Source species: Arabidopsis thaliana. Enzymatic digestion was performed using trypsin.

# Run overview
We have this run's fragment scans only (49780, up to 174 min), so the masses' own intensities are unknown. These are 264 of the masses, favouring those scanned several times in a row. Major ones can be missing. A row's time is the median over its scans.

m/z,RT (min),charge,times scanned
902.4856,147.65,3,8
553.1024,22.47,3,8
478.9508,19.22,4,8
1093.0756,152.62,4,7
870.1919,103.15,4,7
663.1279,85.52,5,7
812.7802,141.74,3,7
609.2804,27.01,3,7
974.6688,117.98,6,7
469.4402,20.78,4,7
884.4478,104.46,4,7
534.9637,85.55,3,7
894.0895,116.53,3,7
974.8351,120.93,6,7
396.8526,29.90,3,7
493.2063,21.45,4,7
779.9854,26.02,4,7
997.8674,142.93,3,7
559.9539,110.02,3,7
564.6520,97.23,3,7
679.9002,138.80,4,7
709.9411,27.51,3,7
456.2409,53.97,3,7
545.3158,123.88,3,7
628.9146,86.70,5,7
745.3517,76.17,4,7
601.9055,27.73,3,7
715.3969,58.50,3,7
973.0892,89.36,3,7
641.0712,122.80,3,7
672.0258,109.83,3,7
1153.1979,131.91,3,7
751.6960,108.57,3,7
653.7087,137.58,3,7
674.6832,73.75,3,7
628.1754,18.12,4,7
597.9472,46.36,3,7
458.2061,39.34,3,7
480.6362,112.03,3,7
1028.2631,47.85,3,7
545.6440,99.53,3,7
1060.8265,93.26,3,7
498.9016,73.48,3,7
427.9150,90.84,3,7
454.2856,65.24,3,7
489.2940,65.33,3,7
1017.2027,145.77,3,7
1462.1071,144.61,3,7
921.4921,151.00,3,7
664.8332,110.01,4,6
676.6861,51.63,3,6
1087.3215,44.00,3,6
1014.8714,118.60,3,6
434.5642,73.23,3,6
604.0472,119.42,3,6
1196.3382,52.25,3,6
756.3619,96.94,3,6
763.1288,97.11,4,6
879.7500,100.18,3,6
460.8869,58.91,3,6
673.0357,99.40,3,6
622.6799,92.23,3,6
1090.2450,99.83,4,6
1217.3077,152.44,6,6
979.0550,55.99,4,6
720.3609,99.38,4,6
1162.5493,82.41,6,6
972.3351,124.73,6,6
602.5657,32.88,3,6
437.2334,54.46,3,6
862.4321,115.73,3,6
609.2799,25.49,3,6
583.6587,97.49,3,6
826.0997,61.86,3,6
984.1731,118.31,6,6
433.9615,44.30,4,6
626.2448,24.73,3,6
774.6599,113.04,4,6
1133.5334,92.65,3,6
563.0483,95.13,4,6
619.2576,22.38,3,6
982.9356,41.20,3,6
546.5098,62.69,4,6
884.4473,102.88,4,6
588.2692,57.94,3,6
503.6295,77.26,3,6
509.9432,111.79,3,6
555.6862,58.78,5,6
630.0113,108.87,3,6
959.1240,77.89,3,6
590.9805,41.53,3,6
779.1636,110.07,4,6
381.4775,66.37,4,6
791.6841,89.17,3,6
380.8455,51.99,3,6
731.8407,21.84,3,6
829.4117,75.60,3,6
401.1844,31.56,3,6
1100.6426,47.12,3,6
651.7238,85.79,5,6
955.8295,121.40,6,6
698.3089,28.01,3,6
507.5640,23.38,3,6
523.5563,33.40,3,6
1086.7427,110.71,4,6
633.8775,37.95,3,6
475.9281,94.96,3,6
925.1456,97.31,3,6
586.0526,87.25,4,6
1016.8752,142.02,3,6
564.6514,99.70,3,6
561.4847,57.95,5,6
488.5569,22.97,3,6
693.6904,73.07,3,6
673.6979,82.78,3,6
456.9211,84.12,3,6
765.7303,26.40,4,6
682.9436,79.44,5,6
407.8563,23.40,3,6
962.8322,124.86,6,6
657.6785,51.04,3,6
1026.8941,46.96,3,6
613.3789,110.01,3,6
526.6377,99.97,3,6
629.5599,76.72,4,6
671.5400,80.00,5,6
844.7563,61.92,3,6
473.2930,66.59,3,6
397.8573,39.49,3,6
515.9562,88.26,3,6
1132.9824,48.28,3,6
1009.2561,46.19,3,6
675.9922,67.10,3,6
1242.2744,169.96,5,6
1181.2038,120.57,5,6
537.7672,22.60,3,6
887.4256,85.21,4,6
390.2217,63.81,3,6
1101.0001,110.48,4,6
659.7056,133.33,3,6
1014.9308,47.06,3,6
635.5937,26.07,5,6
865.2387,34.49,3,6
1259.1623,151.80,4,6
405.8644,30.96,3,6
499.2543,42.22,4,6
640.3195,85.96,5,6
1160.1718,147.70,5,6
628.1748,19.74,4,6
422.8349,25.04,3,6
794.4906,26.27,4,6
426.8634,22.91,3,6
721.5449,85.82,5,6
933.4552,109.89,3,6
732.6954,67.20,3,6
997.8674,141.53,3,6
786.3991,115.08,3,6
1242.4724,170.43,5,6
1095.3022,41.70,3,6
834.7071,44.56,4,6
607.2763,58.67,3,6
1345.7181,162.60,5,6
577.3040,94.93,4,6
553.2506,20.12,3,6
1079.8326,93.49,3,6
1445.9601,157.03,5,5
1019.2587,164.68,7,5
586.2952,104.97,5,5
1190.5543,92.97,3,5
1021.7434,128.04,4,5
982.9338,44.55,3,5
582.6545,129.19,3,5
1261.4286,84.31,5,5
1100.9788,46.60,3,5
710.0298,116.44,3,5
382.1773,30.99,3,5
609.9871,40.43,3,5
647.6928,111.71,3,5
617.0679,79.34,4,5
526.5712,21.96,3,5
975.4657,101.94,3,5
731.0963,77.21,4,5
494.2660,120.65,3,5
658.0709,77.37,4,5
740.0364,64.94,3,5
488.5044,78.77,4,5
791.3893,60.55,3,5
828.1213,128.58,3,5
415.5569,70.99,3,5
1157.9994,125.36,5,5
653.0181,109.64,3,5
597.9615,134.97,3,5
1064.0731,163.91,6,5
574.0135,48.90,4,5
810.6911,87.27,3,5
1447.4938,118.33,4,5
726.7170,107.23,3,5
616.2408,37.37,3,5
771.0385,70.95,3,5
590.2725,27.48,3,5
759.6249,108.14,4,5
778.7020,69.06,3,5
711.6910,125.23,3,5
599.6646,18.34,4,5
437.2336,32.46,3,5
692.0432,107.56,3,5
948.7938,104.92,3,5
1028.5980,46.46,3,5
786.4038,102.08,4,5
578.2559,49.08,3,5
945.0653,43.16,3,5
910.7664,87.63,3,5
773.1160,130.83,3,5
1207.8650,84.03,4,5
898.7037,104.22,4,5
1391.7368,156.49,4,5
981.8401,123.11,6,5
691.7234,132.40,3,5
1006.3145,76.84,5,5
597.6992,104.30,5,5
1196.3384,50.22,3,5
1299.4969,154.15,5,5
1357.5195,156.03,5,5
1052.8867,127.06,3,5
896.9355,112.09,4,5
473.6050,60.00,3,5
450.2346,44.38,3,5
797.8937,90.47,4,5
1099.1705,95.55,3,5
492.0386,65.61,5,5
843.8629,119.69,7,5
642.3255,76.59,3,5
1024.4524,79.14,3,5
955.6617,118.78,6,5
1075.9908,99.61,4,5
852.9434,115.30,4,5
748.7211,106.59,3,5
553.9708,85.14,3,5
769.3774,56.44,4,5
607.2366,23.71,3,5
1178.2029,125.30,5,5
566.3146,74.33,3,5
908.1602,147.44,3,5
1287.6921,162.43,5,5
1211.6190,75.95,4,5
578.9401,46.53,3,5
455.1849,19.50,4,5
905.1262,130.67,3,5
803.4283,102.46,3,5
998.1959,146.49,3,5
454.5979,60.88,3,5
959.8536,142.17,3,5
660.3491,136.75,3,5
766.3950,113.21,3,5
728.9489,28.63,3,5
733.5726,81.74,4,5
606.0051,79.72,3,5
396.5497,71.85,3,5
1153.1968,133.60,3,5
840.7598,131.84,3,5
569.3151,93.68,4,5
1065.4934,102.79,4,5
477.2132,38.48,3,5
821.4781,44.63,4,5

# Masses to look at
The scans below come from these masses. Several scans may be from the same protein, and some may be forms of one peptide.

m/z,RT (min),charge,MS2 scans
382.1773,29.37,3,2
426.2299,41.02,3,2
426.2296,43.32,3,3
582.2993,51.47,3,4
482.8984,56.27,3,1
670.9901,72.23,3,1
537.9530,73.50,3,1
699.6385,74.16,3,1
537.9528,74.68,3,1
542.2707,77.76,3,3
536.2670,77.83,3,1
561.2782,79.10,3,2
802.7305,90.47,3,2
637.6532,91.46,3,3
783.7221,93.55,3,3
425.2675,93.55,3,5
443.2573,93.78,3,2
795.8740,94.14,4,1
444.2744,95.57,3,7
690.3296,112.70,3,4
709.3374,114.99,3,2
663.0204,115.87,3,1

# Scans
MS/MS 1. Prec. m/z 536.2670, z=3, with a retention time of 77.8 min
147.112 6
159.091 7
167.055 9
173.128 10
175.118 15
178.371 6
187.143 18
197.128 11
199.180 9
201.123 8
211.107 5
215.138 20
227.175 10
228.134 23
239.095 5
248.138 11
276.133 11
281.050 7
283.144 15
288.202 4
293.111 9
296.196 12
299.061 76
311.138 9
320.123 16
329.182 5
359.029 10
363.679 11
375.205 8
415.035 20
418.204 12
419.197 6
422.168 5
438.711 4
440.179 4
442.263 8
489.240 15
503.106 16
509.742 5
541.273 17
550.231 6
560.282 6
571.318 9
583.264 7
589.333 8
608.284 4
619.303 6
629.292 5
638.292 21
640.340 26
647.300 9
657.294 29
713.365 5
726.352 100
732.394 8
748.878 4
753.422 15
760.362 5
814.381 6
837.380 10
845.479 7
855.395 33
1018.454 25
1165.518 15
Best hit: LTVQFYEPS(-18.01)AAQDR
Certainty: 0.90
From: Protein TPLATE (TPLATE, F4J8D3)
Ion assignments:
173.128	int TV-CO
175.118	y1
187.143	a2
197.128	b2-H2O
201.123	int TV
215.138	b2
228.134	int VQ
248.138	int QF-CO
276.133	int QF
283.144	int FY-CO
293.111	int YE
296.196	b3-H2O
311.138	int FY
329.182	int TVQ
363.679	y7^2+
418.204	y3
419.197	y8-H2O^2+
422.168	int FYE-H2O
440.179	int FYE
442.263	b4
489.240	y4
560.282	y5
571.318	b5-H2O
583.264	y10^2+
589.333	b5
629.292	y6
638.292	y11-H2O^2+
647.300	y11^2+
726.352	y7
837.380	y8-H2O
855.395	y8
1018.454	y9
1165.518	y10

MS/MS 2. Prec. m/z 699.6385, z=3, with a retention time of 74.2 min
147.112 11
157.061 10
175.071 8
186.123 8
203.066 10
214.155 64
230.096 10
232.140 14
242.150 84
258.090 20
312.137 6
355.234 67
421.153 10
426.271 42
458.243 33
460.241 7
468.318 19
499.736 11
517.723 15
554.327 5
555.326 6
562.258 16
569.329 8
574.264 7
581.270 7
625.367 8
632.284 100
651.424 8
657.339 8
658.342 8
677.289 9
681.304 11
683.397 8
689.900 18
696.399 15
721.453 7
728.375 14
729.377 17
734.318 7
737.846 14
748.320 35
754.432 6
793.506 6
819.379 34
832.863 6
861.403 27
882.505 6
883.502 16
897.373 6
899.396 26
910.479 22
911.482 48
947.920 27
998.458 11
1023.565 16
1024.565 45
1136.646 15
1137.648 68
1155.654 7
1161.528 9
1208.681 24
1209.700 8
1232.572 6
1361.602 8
Best hit: SDPC(+57.02)YIEAYHLADTNDGR
Certainty: 0.99
From: Protein TPLATE (TPLATE, F4J8D3)
Ion assignments:
175.071	a2
203.066	b2
232.140	y2
421.153	int PC(+57.02)Y
499.736	y9^2+
562.258	y5
581.270	y10^2+
632.284	y16^3+
677.289	y6
681.304	y12^2+
734.318	int PC(+57.02)YIEA
737.846	y13^2+
748.320	y7
819.379	y14^2+
861.403	y8
899.396	y15^2+
947.920	y16^2+
998.458	y9
1161.528	y10
1232.572	y11
1361.602	y12

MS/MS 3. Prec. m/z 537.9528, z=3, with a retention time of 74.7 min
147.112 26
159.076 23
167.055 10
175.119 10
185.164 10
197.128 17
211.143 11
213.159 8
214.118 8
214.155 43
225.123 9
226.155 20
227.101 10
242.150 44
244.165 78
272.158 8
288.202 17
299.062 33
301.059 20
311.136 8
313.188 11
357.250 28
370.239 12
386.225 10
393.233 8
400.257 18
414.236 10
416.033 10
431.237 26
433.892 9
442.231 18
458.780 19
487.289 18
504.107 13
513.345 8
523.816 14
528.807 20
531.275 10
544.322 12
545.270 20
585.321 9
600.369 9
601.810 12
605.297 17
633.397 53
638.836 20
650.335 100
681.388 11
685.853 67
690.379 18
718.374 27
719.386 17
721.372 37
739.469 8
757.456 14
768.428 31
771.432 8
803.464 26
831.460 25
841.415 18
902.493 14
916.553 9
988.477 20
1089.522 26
Best hit: (+57.02)-IAAPLTFC(+57.02)HIAQGR
Certainty: 0.85
From: At3g57360 (At3g57360, Q6DBN3)
Ion assignments:
175.119	y1
214.155	a2
242.150	b2
313.188	b3
431.237	y4
433.892	y11^3+
544.322	y5
545.270	y9^2+
601.810	y10^2+
650.335	y11^2+
681.388	y6
685.853	y12^2+
721.372	y13^2+
771.432	b7
841.415	y7
988.477	y8
1089.522	y9

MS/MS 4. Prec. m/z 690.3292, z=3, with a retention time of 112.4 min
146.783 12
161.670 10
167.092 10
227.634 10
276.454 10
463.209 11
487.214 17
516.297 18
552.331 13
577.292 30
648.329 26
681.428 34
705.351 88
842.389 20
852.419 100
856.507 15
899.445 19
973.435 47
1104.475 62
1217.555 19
Best hit: TWHGGFVGMMIFGASEVSR
Certainty: 0.90
From: Protein TPLATE (TPLATE, F4J8D3)
Ion assignments:
487.214	b9^2+
577.292	y5
648.329	y6
705.351	y7
842.389	b8
852.419	y8
973.435	b9
1104.475	b10
1217.555	b11

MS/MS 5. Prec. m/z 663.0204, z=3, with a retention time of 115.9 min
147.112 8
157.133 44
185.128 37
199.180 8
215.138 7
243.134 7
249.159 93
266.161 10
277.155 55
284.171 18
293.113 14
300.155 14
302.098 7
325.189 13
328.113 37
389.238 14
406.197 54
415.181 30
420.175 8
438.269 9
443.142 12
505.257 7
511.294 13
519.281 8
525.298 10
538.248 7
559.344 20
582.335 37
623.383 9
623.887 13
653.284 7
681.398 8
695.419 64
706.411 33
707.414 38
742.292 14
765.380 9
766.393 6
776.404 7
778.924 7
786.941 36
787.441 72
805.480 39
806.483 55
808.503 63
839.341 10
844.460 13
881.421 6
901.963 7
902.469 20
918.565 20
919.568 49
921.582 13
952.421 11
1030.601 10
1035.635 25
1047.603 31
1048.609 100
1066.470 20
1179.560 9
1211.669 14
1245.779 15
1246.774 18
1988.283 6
Best hit: LADDPDDPLNIIIANIHK
Certainty: 0.99
From: Protein TPLATE (TPLATE, F4J8D3)
Ion assignments:
147.112	y1
157.133	a2
185.128	b2
266.161	y2-H2O
284.171	y2
300.155	b3
302.098	int ADD
325.189	int PLN
328.113	int DDP
415.181	b4
438.269	int PLNI
443.142	int DDPD
511.294	y4
538.248	int PDDPL
582.335	y5
623.383	y11^2+
623.887	y11^2+ M+1
695.419	y6
742.292	b7
786.941	y14^2+
808.503	y7
839.341	b8
844.460	y15^2+
901.963	y16^2+
921.582	y8
952.421	b9
1035.635	y9
1066.470	b10
1179.560	b11
1245.779	y11
1246.774	y11 M+1

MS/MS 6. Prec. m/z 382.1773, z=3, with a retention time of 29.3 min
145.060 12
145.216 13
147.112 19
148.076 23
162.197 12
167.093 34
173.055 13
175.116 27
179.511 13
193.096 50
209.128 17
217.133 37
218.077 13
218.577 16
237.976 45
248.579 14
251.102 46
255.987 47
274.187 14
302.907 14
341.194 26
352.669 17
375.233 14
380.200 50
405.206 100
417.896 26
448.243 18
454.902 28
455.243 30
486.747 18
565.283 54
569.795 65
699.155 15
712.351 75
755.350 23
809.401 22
Best hit: GDYPFSHH(+57.02)K
Certainty: 0.70
From: Protein TPLATE (TPLATE, F4J8D3), if the peptide is right
Ion assignments:
145.060	a2
147.112	y1
173.055	b2
341.194	y2
405.206	y6^2+
565.283	y4
712.351	y5
809.401	y6

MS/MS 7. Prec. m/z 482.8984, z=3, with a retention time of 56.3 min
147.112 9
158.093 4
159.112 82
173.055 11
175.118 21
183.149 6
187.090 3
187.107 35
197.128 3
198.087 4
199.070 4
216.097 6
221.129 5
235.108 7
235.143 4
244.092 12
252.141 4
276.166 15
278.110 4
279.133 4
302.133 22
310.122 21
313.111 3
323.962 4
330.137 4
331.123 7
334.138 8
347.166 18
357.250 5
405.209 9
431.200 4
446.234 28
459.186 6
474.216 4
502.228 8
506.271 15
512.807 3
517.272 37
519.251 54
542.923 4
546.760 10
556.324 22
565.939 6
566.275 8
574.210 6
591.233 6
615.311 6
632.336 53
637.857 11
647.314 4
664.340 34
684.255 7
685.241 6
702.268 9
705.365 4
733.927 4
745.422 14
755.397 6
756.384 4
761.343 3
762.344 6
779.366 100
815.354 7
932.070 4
Best hit: DGASQDQILNETR
Certainty: 0.99
From: Protein TPLATE (TPLATE, F4J8D3)
Ion assignments:
158.093	y1-NH3
173.055	b2
175.118	y1
216.097	a3
244.092	b3
276.166	y2
313.111	b4-H2O
331.123	b4
405.209	y3
459.186	b5
502.228	y4-NH3
519.251	y4
574.210	b6
615.311	y5-NH3
632.336	y5
684.255	b7-H2O
685.241	b7-NH3
702.268	b7
745.422	y6
815.354	b8

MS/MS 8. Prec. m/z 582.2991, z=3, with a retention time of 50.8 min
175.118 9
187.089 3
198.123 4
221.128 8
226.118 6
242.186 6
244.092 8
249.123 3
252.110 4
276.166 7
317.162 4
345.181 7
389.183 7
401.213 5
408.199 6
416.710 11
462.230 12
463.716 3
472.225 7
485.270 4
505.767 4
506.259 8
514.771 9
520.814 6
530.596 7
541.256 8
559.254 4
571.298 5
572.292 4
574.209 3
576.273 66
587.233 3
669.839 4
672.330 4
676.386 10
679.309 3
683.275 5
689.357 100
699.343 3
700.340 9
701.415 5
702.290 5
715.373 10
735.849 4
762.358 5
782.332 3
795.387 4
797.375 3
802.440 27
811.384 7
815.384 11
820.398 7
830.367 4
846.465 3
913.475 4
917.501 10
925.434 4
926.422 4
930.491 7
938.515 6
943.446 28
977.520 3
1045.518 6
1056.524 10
Best hit: LKDGASQDQILNE(+57.02)TR
Certainty: 0.90
From: Protein TPLATE (TPLATE, F4J8D3)
Ion assignments:
175.118	y1
242.186	b2
244.092	int QD
276.166	y2
345.181	y5^2+
408.199	b8^2+
462.230	y3
463.716	b9-NH3^2+
472.225	b9^2+
485.270	b5
559.254	y4-NH3
576.273	y4
672.330	y5-NH3
689.357	y5
797.375	b8-H2O
802.440	y6
815.384	b8
913.475	y7-NH3
925.434	b9-H2O
926.422	b9-NH3
930.491	y7
943.446	b9
1045.518	y8
1056.524	b10

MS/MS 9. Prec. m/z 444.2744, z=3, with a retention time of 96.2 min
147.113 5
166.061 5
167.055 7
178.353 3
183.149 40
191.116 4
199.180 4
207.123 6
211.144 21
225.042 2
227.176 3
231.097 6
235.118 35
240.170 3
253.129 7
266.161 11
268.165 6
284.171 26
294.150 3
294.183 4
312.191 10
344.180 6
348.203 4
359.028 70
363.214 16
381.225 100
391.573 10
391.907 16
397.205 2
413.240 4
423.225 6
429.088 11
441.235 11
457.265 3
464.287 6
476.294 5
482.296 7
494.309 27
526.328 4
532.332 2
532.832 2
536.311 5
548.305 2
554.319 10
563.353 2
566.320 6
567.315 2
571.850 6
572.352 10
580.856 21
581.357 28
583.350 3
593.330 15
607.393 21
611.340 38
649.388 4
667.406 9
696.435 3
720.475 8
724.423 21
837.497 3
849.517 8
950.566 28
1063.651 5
Best hit: (+57.02)-IPLTELLLPHK
Certainty: 0.90
From: Protein TPLATE (TPLATE, F4J8D3)
Ion assignments:
147.113	y1
183.149	int PL-CO
191.116	y3^2+
199.180	int LL-CO
207.123	int PH-CO
211.144	int PL
227.176	int LL
231.097	int TE
235.118	int PH
240.170	a2
266.161	y2-H2O
268.165	b2
284.171	y2
294.183	int PLT-H2O
312.191	int PLT
344.180	int LTE
348.203	int LPH
363.214	y3-H2O
381.225	y3
441.235	int PLTE
457.265	int LTEL
464.287	b4-H2O
482.296	b4
494.309	y4
532.332	y9^2+
532.832	y9^2+ M+1
554.319	int PLTEL
571.850	y10-H2O^2+
580.856	y10^2+
581.357	y10^2+ M+1
593.330	b5-H2O
607.393	y5
611.340	b5
667.406	int PLTELL
720.475	y6
724.423	b6
849.517	y7
950.566	y8
1063.651	y9

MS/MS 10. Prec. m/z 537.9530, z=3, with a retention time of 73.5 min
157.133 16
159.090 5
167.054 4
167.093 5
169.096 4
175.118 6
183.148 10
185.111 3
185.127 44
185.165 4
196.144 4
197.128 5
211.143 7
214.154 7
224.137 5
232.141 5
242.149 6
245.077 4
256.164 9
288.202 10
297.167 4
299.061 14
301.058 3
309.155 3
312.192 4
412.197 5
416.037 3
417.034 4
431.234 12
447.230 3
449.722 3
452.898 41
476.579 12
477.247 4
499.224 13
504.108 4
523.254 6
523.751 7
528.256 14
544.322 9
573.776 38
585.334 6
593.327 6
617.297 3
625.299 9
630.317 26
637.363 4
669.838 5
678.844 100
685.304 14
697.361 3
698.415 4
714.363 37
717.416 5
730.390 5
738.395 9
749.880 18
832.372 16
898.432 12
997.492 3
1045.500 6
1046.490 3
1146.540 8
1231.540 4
Same precursor as scan 3. A modification may sit on another residue here, which would move the fragments between the two sites. Recurring here: that scan's y1, y4 and y5.
Best hit: IAAPLTFC(+57.02)H(+57.02)IAQGR
Certainty: 0.90
From: At3g57360 (At3g57360, Q6DBN3)
Ion assignments:
157.133	a2
169.096	int AP
175.118	y1
183.148	int PL-CO
185.127	b2
211.143	int PL
232.141	y2
256.164	b3
312.192	int PLT
431.234	y4
449.722	y7^2+
452.898	y11^3+
476.579	y12^3+
523.254	y8^2+
523.751	y8^2+ M+1
544.322	y5
573.776	y9^2+
630.317	y10^2+
669.838	y11-H2O^2+
678.844	y11^2+
714.363	y12^2+
738.395	y6
749.880	y13^2+
898.432	y7
1045.500	y8
1146.540	y9

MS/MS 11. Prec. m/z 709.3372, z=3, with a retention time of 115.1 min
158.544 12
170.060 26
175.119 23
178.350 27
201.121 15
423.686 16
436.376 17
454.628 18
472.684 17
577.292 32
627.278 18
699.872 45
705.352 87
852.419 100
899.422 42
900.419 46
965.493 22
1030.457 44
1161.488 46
Best hit: TWH(+57.02)GGFVGMMIFGASEVSR
Certainty: 0.20
Next best: (+57.02)-TWHGGFVGMMIFGASEVSR (0.15)
From: Protein TPLATE (TPLATE, F4J8D3), if the peptide is right
Ion assignments (top candidate):
175.119	y1
577.292	y5
705.352	y7
852.419	y8
899.422	b8
900.419	b8 M+1
965.493	y9
1030.457	b9
1161.488	b10

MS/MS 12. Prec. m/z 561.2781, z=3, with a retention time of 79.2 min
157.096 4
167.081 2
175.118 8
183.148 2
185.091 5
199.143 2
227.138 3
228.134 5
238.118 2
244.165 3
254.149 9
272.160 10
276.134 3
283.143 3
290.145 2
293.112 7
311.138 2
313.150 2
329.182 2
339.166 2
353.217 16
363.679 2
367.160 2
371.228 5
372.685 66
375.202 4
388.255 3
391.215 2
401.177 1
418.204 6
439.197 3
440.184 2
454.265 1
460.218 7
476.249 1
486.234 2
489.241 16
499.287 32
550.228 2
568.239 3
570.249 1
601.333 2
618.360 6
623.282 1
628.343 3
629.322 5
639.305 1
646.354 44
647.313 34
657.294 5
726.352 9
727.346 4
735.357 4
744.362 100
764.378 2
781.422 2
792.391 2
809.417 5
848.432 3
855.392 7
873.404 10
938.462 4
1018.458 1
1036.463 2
Against scan 1, the neutral mass is about 75.03 Da heavier. Shared peaks include scan 1's y1, y3 and y4.
Best hit: (+57.02)-LTVQFYEPSAAQDR
Certainty: 0.75
From: Protein TPLATE (TPLATE, F4J8D3), if the peptide is right
Ion assignments:
157.096	int PS-CO
167.081	int PS-H2O
175.118	y1
185.091	int PS
228.134	int VQ
244.165	a2
254.149	b2-H2O
272.160	b2
276.134	int QF
283.143	int FY-CO
290.145	y2
293.112	int YE
311.138	int FY
329.182	int TVQ
353.217	b3-H2O
363.679	y7-H2O^2+
371.228	b3
372.685	y7^2+
375.202	int VQF
401.177	y3-NH3
418.204	y3
439.197	int QFY
440.184	int FYE
476.249	int TVQF
489.241	y4
499.287	b4
568.239	int QFYE
570.249	int PSAAQD
618.360	a5
628.343	b5-H2O
629.322	b5-NH3
646.354	b5
647.313	y6
726.352	y7-H2O
744.362	y7
781.422	a6
792.391	b6-NH3
809.417	b6
855.392	y8-H2O
873.404	y8
938.462	b7
1018.458	y9-H2O
1036.463	y9

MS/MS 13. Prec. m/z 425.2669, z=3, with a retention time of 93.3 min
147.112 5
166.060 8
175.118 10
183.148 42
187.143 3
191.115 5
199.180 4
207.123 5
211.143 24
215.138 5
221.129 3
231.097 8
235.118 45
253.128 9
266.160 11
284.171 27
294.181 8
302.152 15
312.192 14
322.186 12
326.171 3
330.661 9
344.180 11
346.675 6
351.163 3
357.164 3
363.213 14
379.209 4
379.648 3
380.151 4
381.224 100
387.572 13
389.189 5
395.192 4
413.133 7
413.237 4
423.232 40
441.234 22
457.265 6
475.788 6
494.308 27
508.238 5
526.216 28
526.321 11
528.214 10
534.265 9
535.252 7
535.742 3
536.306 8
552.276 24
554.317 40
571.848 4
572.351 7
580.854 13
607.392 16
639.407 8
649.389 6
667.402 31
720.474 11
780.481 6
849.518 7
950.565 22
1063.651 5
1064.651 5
Against scan 9, the neutral mass is about 57.02 Da lighter. Shared peaks include scan 9's y3^2+, y4, y5, y6, y7, y8, y9 and y10^2+. Shifted by that mass: scan 9's b2 to 211.143, b5 to 554.317, b6 to 667.402.
Best hit: IPLTELLLPHK
Certainty: 0.99
From: Protein TPLATE (TPLATE, F4J8D3)
Ion assignments:
147.112	y1
183.148	a2
187.143	int LT-CO
191.115	y3^2+
207.123	int PH-CO
211.143	b2
215.138	int LT
231.097	int TE
235.118	int PH
266.160	y2-H2O
284.171	y2
294.181	int PLT-H2O
312.192	int PLT
326.171	int LTE-H2O
344.180	int LTE
363.213	y3-H2O
381.224	y3
387.572	y10^3+
441.234	int PLTE
457.265	int LTEL
475.788	y8^2+
494.308	y4
526.321	a5
536.306	b5-H2O
554.317	b5
571.848	y10-H2O^2+
580.854	y10^2+
607.392	y5
639.407	a6
649.389	b6-H2O
667.402	b6
720.474	y6
780.481	b7
849.518	y7
950.565	y8
1063.651	y9
1064.651	y9 M+1

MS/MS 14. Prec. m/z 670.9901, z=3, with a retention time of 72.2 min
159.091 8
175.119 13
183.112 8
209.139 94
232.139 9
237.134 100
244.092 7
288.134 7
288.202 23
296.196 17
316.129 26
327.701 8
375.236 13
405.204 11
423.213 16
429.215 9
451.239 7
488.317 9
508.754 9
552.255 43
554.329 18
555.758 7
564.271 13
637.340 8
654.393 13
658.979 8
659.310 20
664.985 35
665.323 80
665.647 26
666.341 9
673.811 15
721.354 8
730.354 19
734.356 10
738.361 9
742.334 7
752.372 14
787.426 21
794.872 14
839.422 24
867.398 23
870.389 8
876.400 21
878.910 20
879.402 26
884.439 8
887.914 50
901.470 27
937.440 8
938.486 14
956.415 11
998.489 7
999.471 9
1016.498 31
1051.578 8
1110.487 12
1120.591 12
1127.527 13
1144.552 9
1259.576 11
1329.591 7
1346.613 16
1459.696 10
Best hit: unknown

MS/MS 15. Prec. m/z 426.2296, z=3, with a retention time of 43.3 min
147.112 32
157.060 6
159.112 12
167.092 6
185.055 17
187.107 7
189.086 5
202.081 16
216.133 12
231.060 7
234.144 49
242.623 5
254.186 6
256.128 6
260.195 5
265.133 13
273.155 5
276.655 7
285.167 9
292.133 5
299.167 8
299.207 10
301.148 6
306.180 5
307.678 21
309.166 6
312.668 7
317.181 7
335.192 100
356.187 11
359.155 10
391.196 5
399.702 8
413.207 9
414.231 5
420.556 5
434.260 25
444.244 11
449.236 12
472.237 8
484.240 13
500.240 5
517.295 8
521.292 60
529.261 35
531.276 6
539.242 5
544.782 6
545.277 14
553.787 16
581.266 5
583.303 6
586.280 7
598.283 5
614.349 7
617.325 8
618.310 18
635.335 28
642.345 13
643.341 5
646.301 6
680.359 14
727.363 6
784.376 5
Best hit: (+57.02)-IKDDLNSVTSK
Certainty: 0.85
From: Protein TPLATE (TPLATE, F4J8D3)
Ion assignments:
147.112	y1
159.112	int SV-CO
187.107	int SV
189.086	int TS
202.081	int NS
216.133	y2-H2O
231.060	int DD
234.144	y2
256.128	b4-H2O^2+
265.133	b4^2+
299.207	b2
301.148	int NSV
309.166	y6-H2O^2+
312.668	b5-H2O^2+
317.181	y3-H2O
335.192	y3
359.155	int KDD
413.207	b7-H2O^2+
414.231	b3
420.556	precursor-NH3^3+
434.260	y4
472.237	int KDDL
521.292	y5
529.261	b4
544.782	y10-H2O^2+
545.277	y10-NH3^2+
553.787	y10^2+
614.349	a5
617.325	y6-H2O
618.310	y6-NH3
635.335	y6
642.345	b5

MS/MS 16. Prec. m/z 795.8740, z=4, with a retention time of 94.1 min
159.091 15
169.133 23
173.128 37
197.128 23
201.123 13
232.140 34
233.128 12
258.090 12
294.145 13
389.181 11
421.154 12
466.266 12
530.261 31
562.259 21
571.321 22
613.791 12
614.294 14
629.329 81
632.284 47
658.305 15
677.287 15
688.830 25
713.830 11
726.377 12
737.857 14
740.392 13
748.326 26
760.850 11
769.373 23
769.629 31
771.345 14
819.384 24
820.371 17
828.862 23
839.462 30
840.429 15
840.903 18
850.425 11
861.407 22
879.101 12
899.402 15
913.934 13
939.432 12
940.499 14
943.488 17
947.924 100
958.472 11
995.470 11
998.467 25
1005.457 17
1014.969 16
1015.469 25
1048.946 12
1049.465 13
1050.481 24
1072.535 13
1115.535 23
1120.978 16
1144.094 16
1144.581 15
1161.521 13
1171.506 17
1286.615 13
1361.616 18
Relative to scan 2, this peptide measures about 1083.57 Da heavier. Shared peaks include scan 2's y9, y10, y12, y13^2+, y14^2+, y15^2+, y16^2+ and y16^3+. Shifted by that mass: that scan's b2 to 1286.615 (b13 here).
Best hit: VPPTAYPLTGSSDPC(+57.02)YIEAYHLADTNDGR
Certainty: 0.99
From: Protein TPLATE (TPLATE, F4J8D3)
Ion assignments:
169.133	a2
197.128	b2
232.140	y2
258.090	int PC(+57.02)
421.154	int PC(+57.02)Y
466.266	b5
530.261	int PPTAY
562.259	y5
629.329	b6
632.284	y16^3+
677.287	y6
726.377	b7
737.857	y13^2+
748.326	y7
819.384	y14^2+
839.462	b8
861.407	y8
899.402	y15^2+
940.499	b9
947.924	y16^2+
998.467	y9
1048.946	y18^2+
1120.978	y20^2+
1161.521	y10
1171.506	y21^2+
1286.615	b13
1361.616	y12

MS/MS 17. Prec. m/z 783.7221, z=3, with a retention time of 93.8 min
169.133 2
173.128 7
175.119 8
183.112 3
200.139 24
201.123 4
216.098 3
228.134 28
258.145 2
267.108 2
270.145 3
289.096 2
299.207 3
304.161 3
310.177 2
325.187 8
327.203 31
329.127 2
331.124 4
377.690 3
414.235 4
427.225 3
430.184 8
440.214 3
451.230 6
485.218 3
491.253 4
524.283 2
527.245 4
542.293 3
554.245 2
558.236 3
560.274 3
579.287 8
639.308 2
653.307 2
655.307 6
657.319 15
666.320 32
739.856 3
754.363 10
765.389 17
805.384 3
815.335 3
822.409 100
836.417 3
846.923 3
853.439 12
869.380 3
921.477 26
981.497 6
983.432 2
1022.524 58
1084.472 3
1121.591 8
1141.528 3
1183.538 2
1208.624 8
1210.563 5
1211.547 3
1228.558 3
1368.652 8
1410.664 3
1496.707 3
Best hit: NLVSQDPVQC(+57.02)SVTVGVSQFER
Certainty: 0.99
From: Protein TPLATE (TPLATE, F4J8D3)
Ion assignments:
173.128	int VT-CO
175.119	y1
183.112	int VT-H2O
200.139	a2
201.123	int VT
216.098	int SQ
228.134	b2
258.145	int TVG
289.096	int QC(+57.02)
299.207	a3
304.161	y2
310.177	b3-NH3
325.187	int PVQ
327.203	b3
331.124	int SQD
414.235	b4
440.214	int QDPV
451.230	y3
485.218	int PVQC(+57.02)
524.283	b5-H2O
542.293	b5
579.287	y4
639.308	b6-H2O
657.319	b6
666.320	y5
739.856	y13-H2O^2+
765.389	y6
805.384	y7-NH3
822.409	y7
836.417	b8-NH3
846.923	y15^2+
853.439	b8
921.477	y8
981.497	b9
1022.524	y9
1121.591	y10
1141.528	b10
1208.624	y11
1228.558	b11
1368.652	y12
1410.664	b13-H2O
1496.707	y13

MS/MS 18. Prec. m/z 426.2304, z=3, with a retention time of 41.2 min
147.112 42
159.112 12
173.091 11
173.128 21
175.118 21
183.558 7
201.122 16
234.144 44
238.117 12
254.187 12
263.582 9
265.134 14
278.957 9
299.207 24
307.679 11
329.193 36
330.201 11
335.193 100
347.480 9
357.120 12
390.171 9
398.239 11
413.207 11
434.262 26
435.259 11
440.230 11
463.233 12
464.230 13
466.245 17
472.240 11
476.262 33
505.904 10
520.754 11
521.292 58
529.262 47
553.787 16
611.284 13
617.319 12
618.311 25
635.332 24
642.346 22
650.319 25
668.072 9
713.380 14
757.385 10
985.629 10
Same precursor as scan 15, but 2 min earlier. Recurring here: that scan's b5, y1, y2, y3, y4, y5, y6 and y10^2+.
Best hit: (+57.02)-IKDDLNSVTSK
Certainty: 0.85
From: Protein TPLATE (TPLATE, F4J8D3)
Ion assignments:
147.112	y1
173.128	int VT-CO
201.122	int VT
234.144	y2
265.134	b4^2+
299.207	b2
335.193	y3
413.207	b7-H2O^2+
434.262	y4
463.233	b8-NH3^2+
472.240	int KDDL
521.292	y5
529.262	b4
553.787	y10^2+
617.319	y6-H2O
618.311	y6-NH3
635.332	y6
642.346	b5

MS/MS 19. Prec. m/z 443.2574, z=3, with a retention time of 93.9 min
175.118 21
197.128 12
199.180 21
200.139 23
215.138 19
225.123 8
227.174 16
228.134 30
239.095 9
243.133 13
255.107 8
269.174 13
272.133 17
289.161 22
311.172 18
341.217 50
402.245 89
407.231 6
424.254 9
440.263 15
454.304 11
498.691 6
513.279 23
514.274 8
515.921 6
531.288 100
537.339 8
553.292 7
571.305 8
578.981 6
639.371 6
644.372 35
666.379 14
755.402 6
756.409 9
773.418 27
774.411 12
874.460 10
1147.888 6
Best hit: IINLTELELNR
Certainty: 0.99
From: Protein TPLATE (TPLATE, F4J8D3)
Ion assignments:
175.118	y1
197.128	int LT-H2O
199.180	a2
200.139	int IN-CO
215.138	int LT
225.123	int EL-H2O
227.174	b2
228.134	int IN
243.133	int EL
272.133	y2-NH3
289.161	y2
341.217	b3
402.245	y3
454.304	b4
513.279	y4-H2O
531.288	y4
537.339	b5-H2O
644.372	y5
666.379	b6-H2O
755.402	y6-H2O
773.418	y6
874.460	y7

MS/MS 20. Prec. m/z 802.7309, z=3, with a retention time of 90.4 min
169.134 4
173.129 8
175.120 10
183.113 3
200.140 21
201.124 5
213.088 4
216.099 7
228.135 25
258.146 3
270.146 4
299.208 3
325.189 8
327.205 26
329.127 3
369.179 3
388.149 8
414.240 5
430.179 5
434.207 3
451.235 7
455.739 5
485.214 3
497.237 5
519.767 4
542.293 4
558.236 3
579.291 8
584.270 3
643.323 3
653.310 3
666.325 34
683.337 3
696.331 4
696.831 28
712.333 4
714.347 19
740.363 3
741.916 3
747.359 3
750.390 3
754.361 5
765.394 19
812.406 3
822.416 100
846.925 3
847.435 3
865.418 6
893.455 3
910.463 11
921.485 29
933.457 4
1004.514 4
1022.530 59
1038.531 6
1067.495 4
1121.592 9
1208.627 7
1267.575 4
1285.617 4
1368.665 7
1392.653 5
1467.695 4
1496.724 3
Compared with scan 17, the neutral mass is about 57.03 Da heavier. Recurring here: scan 17's y7, y8, y9, y10, y11, y12, y13 and y15^2+. Moved by the same mass: scan 17's b6 to 714.347, b8 to 910.463, b9 to 1038.531.
Best hit: NLVSQD(+57.02)PVQC(+57.02)SVTVGVSQFER
Certainty: 0.90
From: Protein TPLATE (TPLATE, F4J8D3)
Ion assignments:
173.129	int VT-CO
175.120	y1
183.113	int VT-H2O
200.140	a2
201.124	int VT
216.099	int SQ
228.135	b2
258.146	int TVG
299.208	a3
325.189	int PVQ
327.205	b3
369.179	int D(+57.02)PV
388.149	int SQD(+57.02)
414.240	b4
434.207	y3-NH3
451.235	y3
497.237	int QD(+57.02)PV
542.293	b5
579.291	y4
666.325	y5
696.331	b6-H2O
714.347	b6
765.394	y6
822.416	y7
846.925	y15^2+
910.463	b8
921.485	y8
1004.514	y9-H2O
1022.530	y9
1038.531	b9
1121.592	y10
1208.627	y11
1267.575	b11-H2O
1368.665	y12
1467.695	b13-H2O
1496.724	y13

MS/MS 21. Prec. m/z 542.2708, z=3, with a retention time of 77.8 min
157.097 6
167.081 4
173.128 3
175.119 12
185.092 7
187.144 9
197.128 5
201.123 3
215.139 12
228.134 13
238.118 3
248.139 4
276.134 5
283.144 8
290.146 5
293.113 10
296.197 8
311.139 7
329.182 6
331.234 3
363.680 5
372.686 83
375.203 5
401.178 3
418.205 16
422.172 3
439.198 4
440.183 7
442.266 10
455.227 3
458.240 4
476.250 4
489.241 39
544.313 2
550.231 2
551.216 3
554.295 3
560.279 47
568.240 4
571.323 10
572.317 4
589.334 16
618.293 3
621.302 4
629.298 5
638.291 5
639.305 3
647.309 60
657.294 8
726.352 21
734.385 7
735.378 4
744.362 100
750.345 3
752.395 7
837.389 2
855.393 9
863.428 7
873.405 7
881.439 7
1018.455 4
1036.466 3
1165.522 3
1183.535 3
Compared with scan 1, the neutral mass is about 18.01 Da heavier. Recurring here: scan 1's b2, b4, b5, y1, y3, y4 and y5. Shifted by that mass, divided by the ion's charge: scan 1's y6 to 647.309, y7 to 744.362, y7^2+ to 372.686, y8 to 873.405, y9 to 1036.466.
Best hit: LTVQFYEPSAAQDR
Certainty: 0.99
From: Protein TPLATE (TPLATE, F4J8D3)
Ion assignments:
157.097	int PS-CO
167.081	int PS-H2O
173.128	int TV-CO
175.119	y1
185.092	int PS
187.144	a2
197.128	b2-H2O
201.123	int TV
215.139	b2
228.134	int VQ
248.139	int QF-CO
276.134	int QF
283.144	int FY-CO
290.146	y2
293.113	int YE
296.197	b3-H2O
311.139	int FY
329.182	int TVQ
363.680	y7-H2O^2+
372.686	y7^2+
375.203	int VQF
401.178	y3-NH3
418.205	y3
422.172	int FYE-H2O
439.198	int QFY
440.183	int FYE
442.266	b4
455.227	int PSAAQ
476.250	int TVQF
489.241	y4
560.279	y5
568.240	int QFYE
571.323	b5-H2O
589.334	b5
629.298	y6-H2O
647.309	y6
726.352	y7-H2O
734.385	b6-H2O
744.362	y7
752.395	b6
855.393	y8-H2O
863.428	b7-H2O
873.405	y8
881.439	b7
1018.455	y9-H2O
1036.466	y9
1165.522	y10-H2O
1183.535	y10

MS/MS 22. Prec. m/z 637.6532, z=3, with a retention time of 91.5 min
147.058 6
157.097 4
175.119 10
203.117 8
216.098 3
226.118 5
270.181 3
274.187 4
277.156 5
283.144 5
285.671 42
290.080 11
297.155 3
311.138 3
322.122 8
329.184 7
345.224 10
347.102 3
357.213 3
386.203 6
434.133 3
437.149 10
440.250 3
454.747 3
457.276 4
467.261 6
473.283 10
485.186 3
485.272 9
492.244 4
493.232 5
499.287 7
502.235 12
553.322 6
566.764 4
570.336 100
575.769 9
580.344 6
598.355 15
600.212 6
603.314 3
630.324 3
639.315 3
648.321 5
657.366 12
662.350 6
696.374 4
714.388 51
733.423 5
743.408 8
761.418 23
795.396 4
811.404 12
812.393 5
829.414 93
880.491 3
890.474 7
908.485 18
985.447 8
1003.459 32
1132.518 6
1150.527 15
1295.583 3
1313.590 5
Best hit: no peptide assigned

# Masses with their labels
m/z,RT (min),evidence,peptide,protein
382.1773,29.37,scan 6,GDYPFSHH(+57.02)K (uncertain),"TPLATE, if the peptide is right"
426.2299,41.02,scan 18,(+57.02)-IKDDLNSVTSK,TPLATE
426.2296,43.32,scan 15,(+57.02)-IKDDLNSVTSK,TPLATE
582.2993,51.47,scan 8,LKDGASQDQILNE(+57.02)TR,TPLATE
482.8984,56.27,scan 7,DGASQDQILNETR,TPLATE
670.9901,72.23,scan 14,unlabelled,-
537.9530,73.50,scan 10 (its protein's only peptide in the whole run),IAAPLTFC(+57.02)H(+57.02)IAQGR,At3g57360 (Q6DBN3) (rests on one peptide)
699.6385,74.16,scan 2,SDPC(+57.02)YIEAYHLADTNDGR,TPLATE
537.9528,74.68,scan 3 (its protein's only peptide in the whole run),(+57.02)-IAAPLTFC(+57.02)HIAQGR,At3g57360 (Q6DBN3) (rests on one peptide)
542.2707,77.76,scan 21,LTVQFYEPSAAQDR,TPLATE
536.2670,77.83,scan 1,LTVQFYEPS(-18.01)AAQDR,TPLATE
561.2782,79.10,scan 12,(+57.02)-LTVQFYEPSAAQDR (uncertain),"TPLATE, if the peptide is right"
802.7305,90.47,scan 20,NLVSQD(+57.02)PVQC(+57.02)SVTVGVSQFER,TPLATE
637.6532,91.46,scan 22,unlabelled,-
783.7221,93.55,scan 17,NLVSQDPVQC(+57.02)SVTVGVSQFER,TPLATE
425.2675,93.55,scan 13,IPLTELLLPHK,TPLATE
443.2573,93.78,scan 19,IINLTELELNR,TPLATE
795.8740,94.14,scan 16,VPPTAYPLTGSSDPC(+57.02)YIEAYHLADTNDGR,TPLATE
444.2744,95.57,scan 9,(+57.02)-IPLTELLLPHK,TPLATE
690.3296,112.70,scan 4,TWHGGFVGMMIFGASEVSR,TPLATE
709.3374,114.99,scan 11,TWH(+57.02)GGFVGMMIFGASEVSR (only a guess),"TPLATE, if the peptide is right"
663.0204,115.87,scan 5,LADDPDDPLNIIIANIHK,TPLATE

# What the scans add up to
- Scans 1, 2, 4, 5, 7, 8, 9, 13, 15, 16, 17, 18, 19, 20 and 21: 11 peptides of Protein TPLATE (TPLATE, F4J8D3). These scans cover residues 441-451, 549-563, 604-621, 716-729, 765-793, 800-810, 836-856, 910-920 and 997-1015 of its 1176 residues. Scans 6, 11 and 12 may belong here too.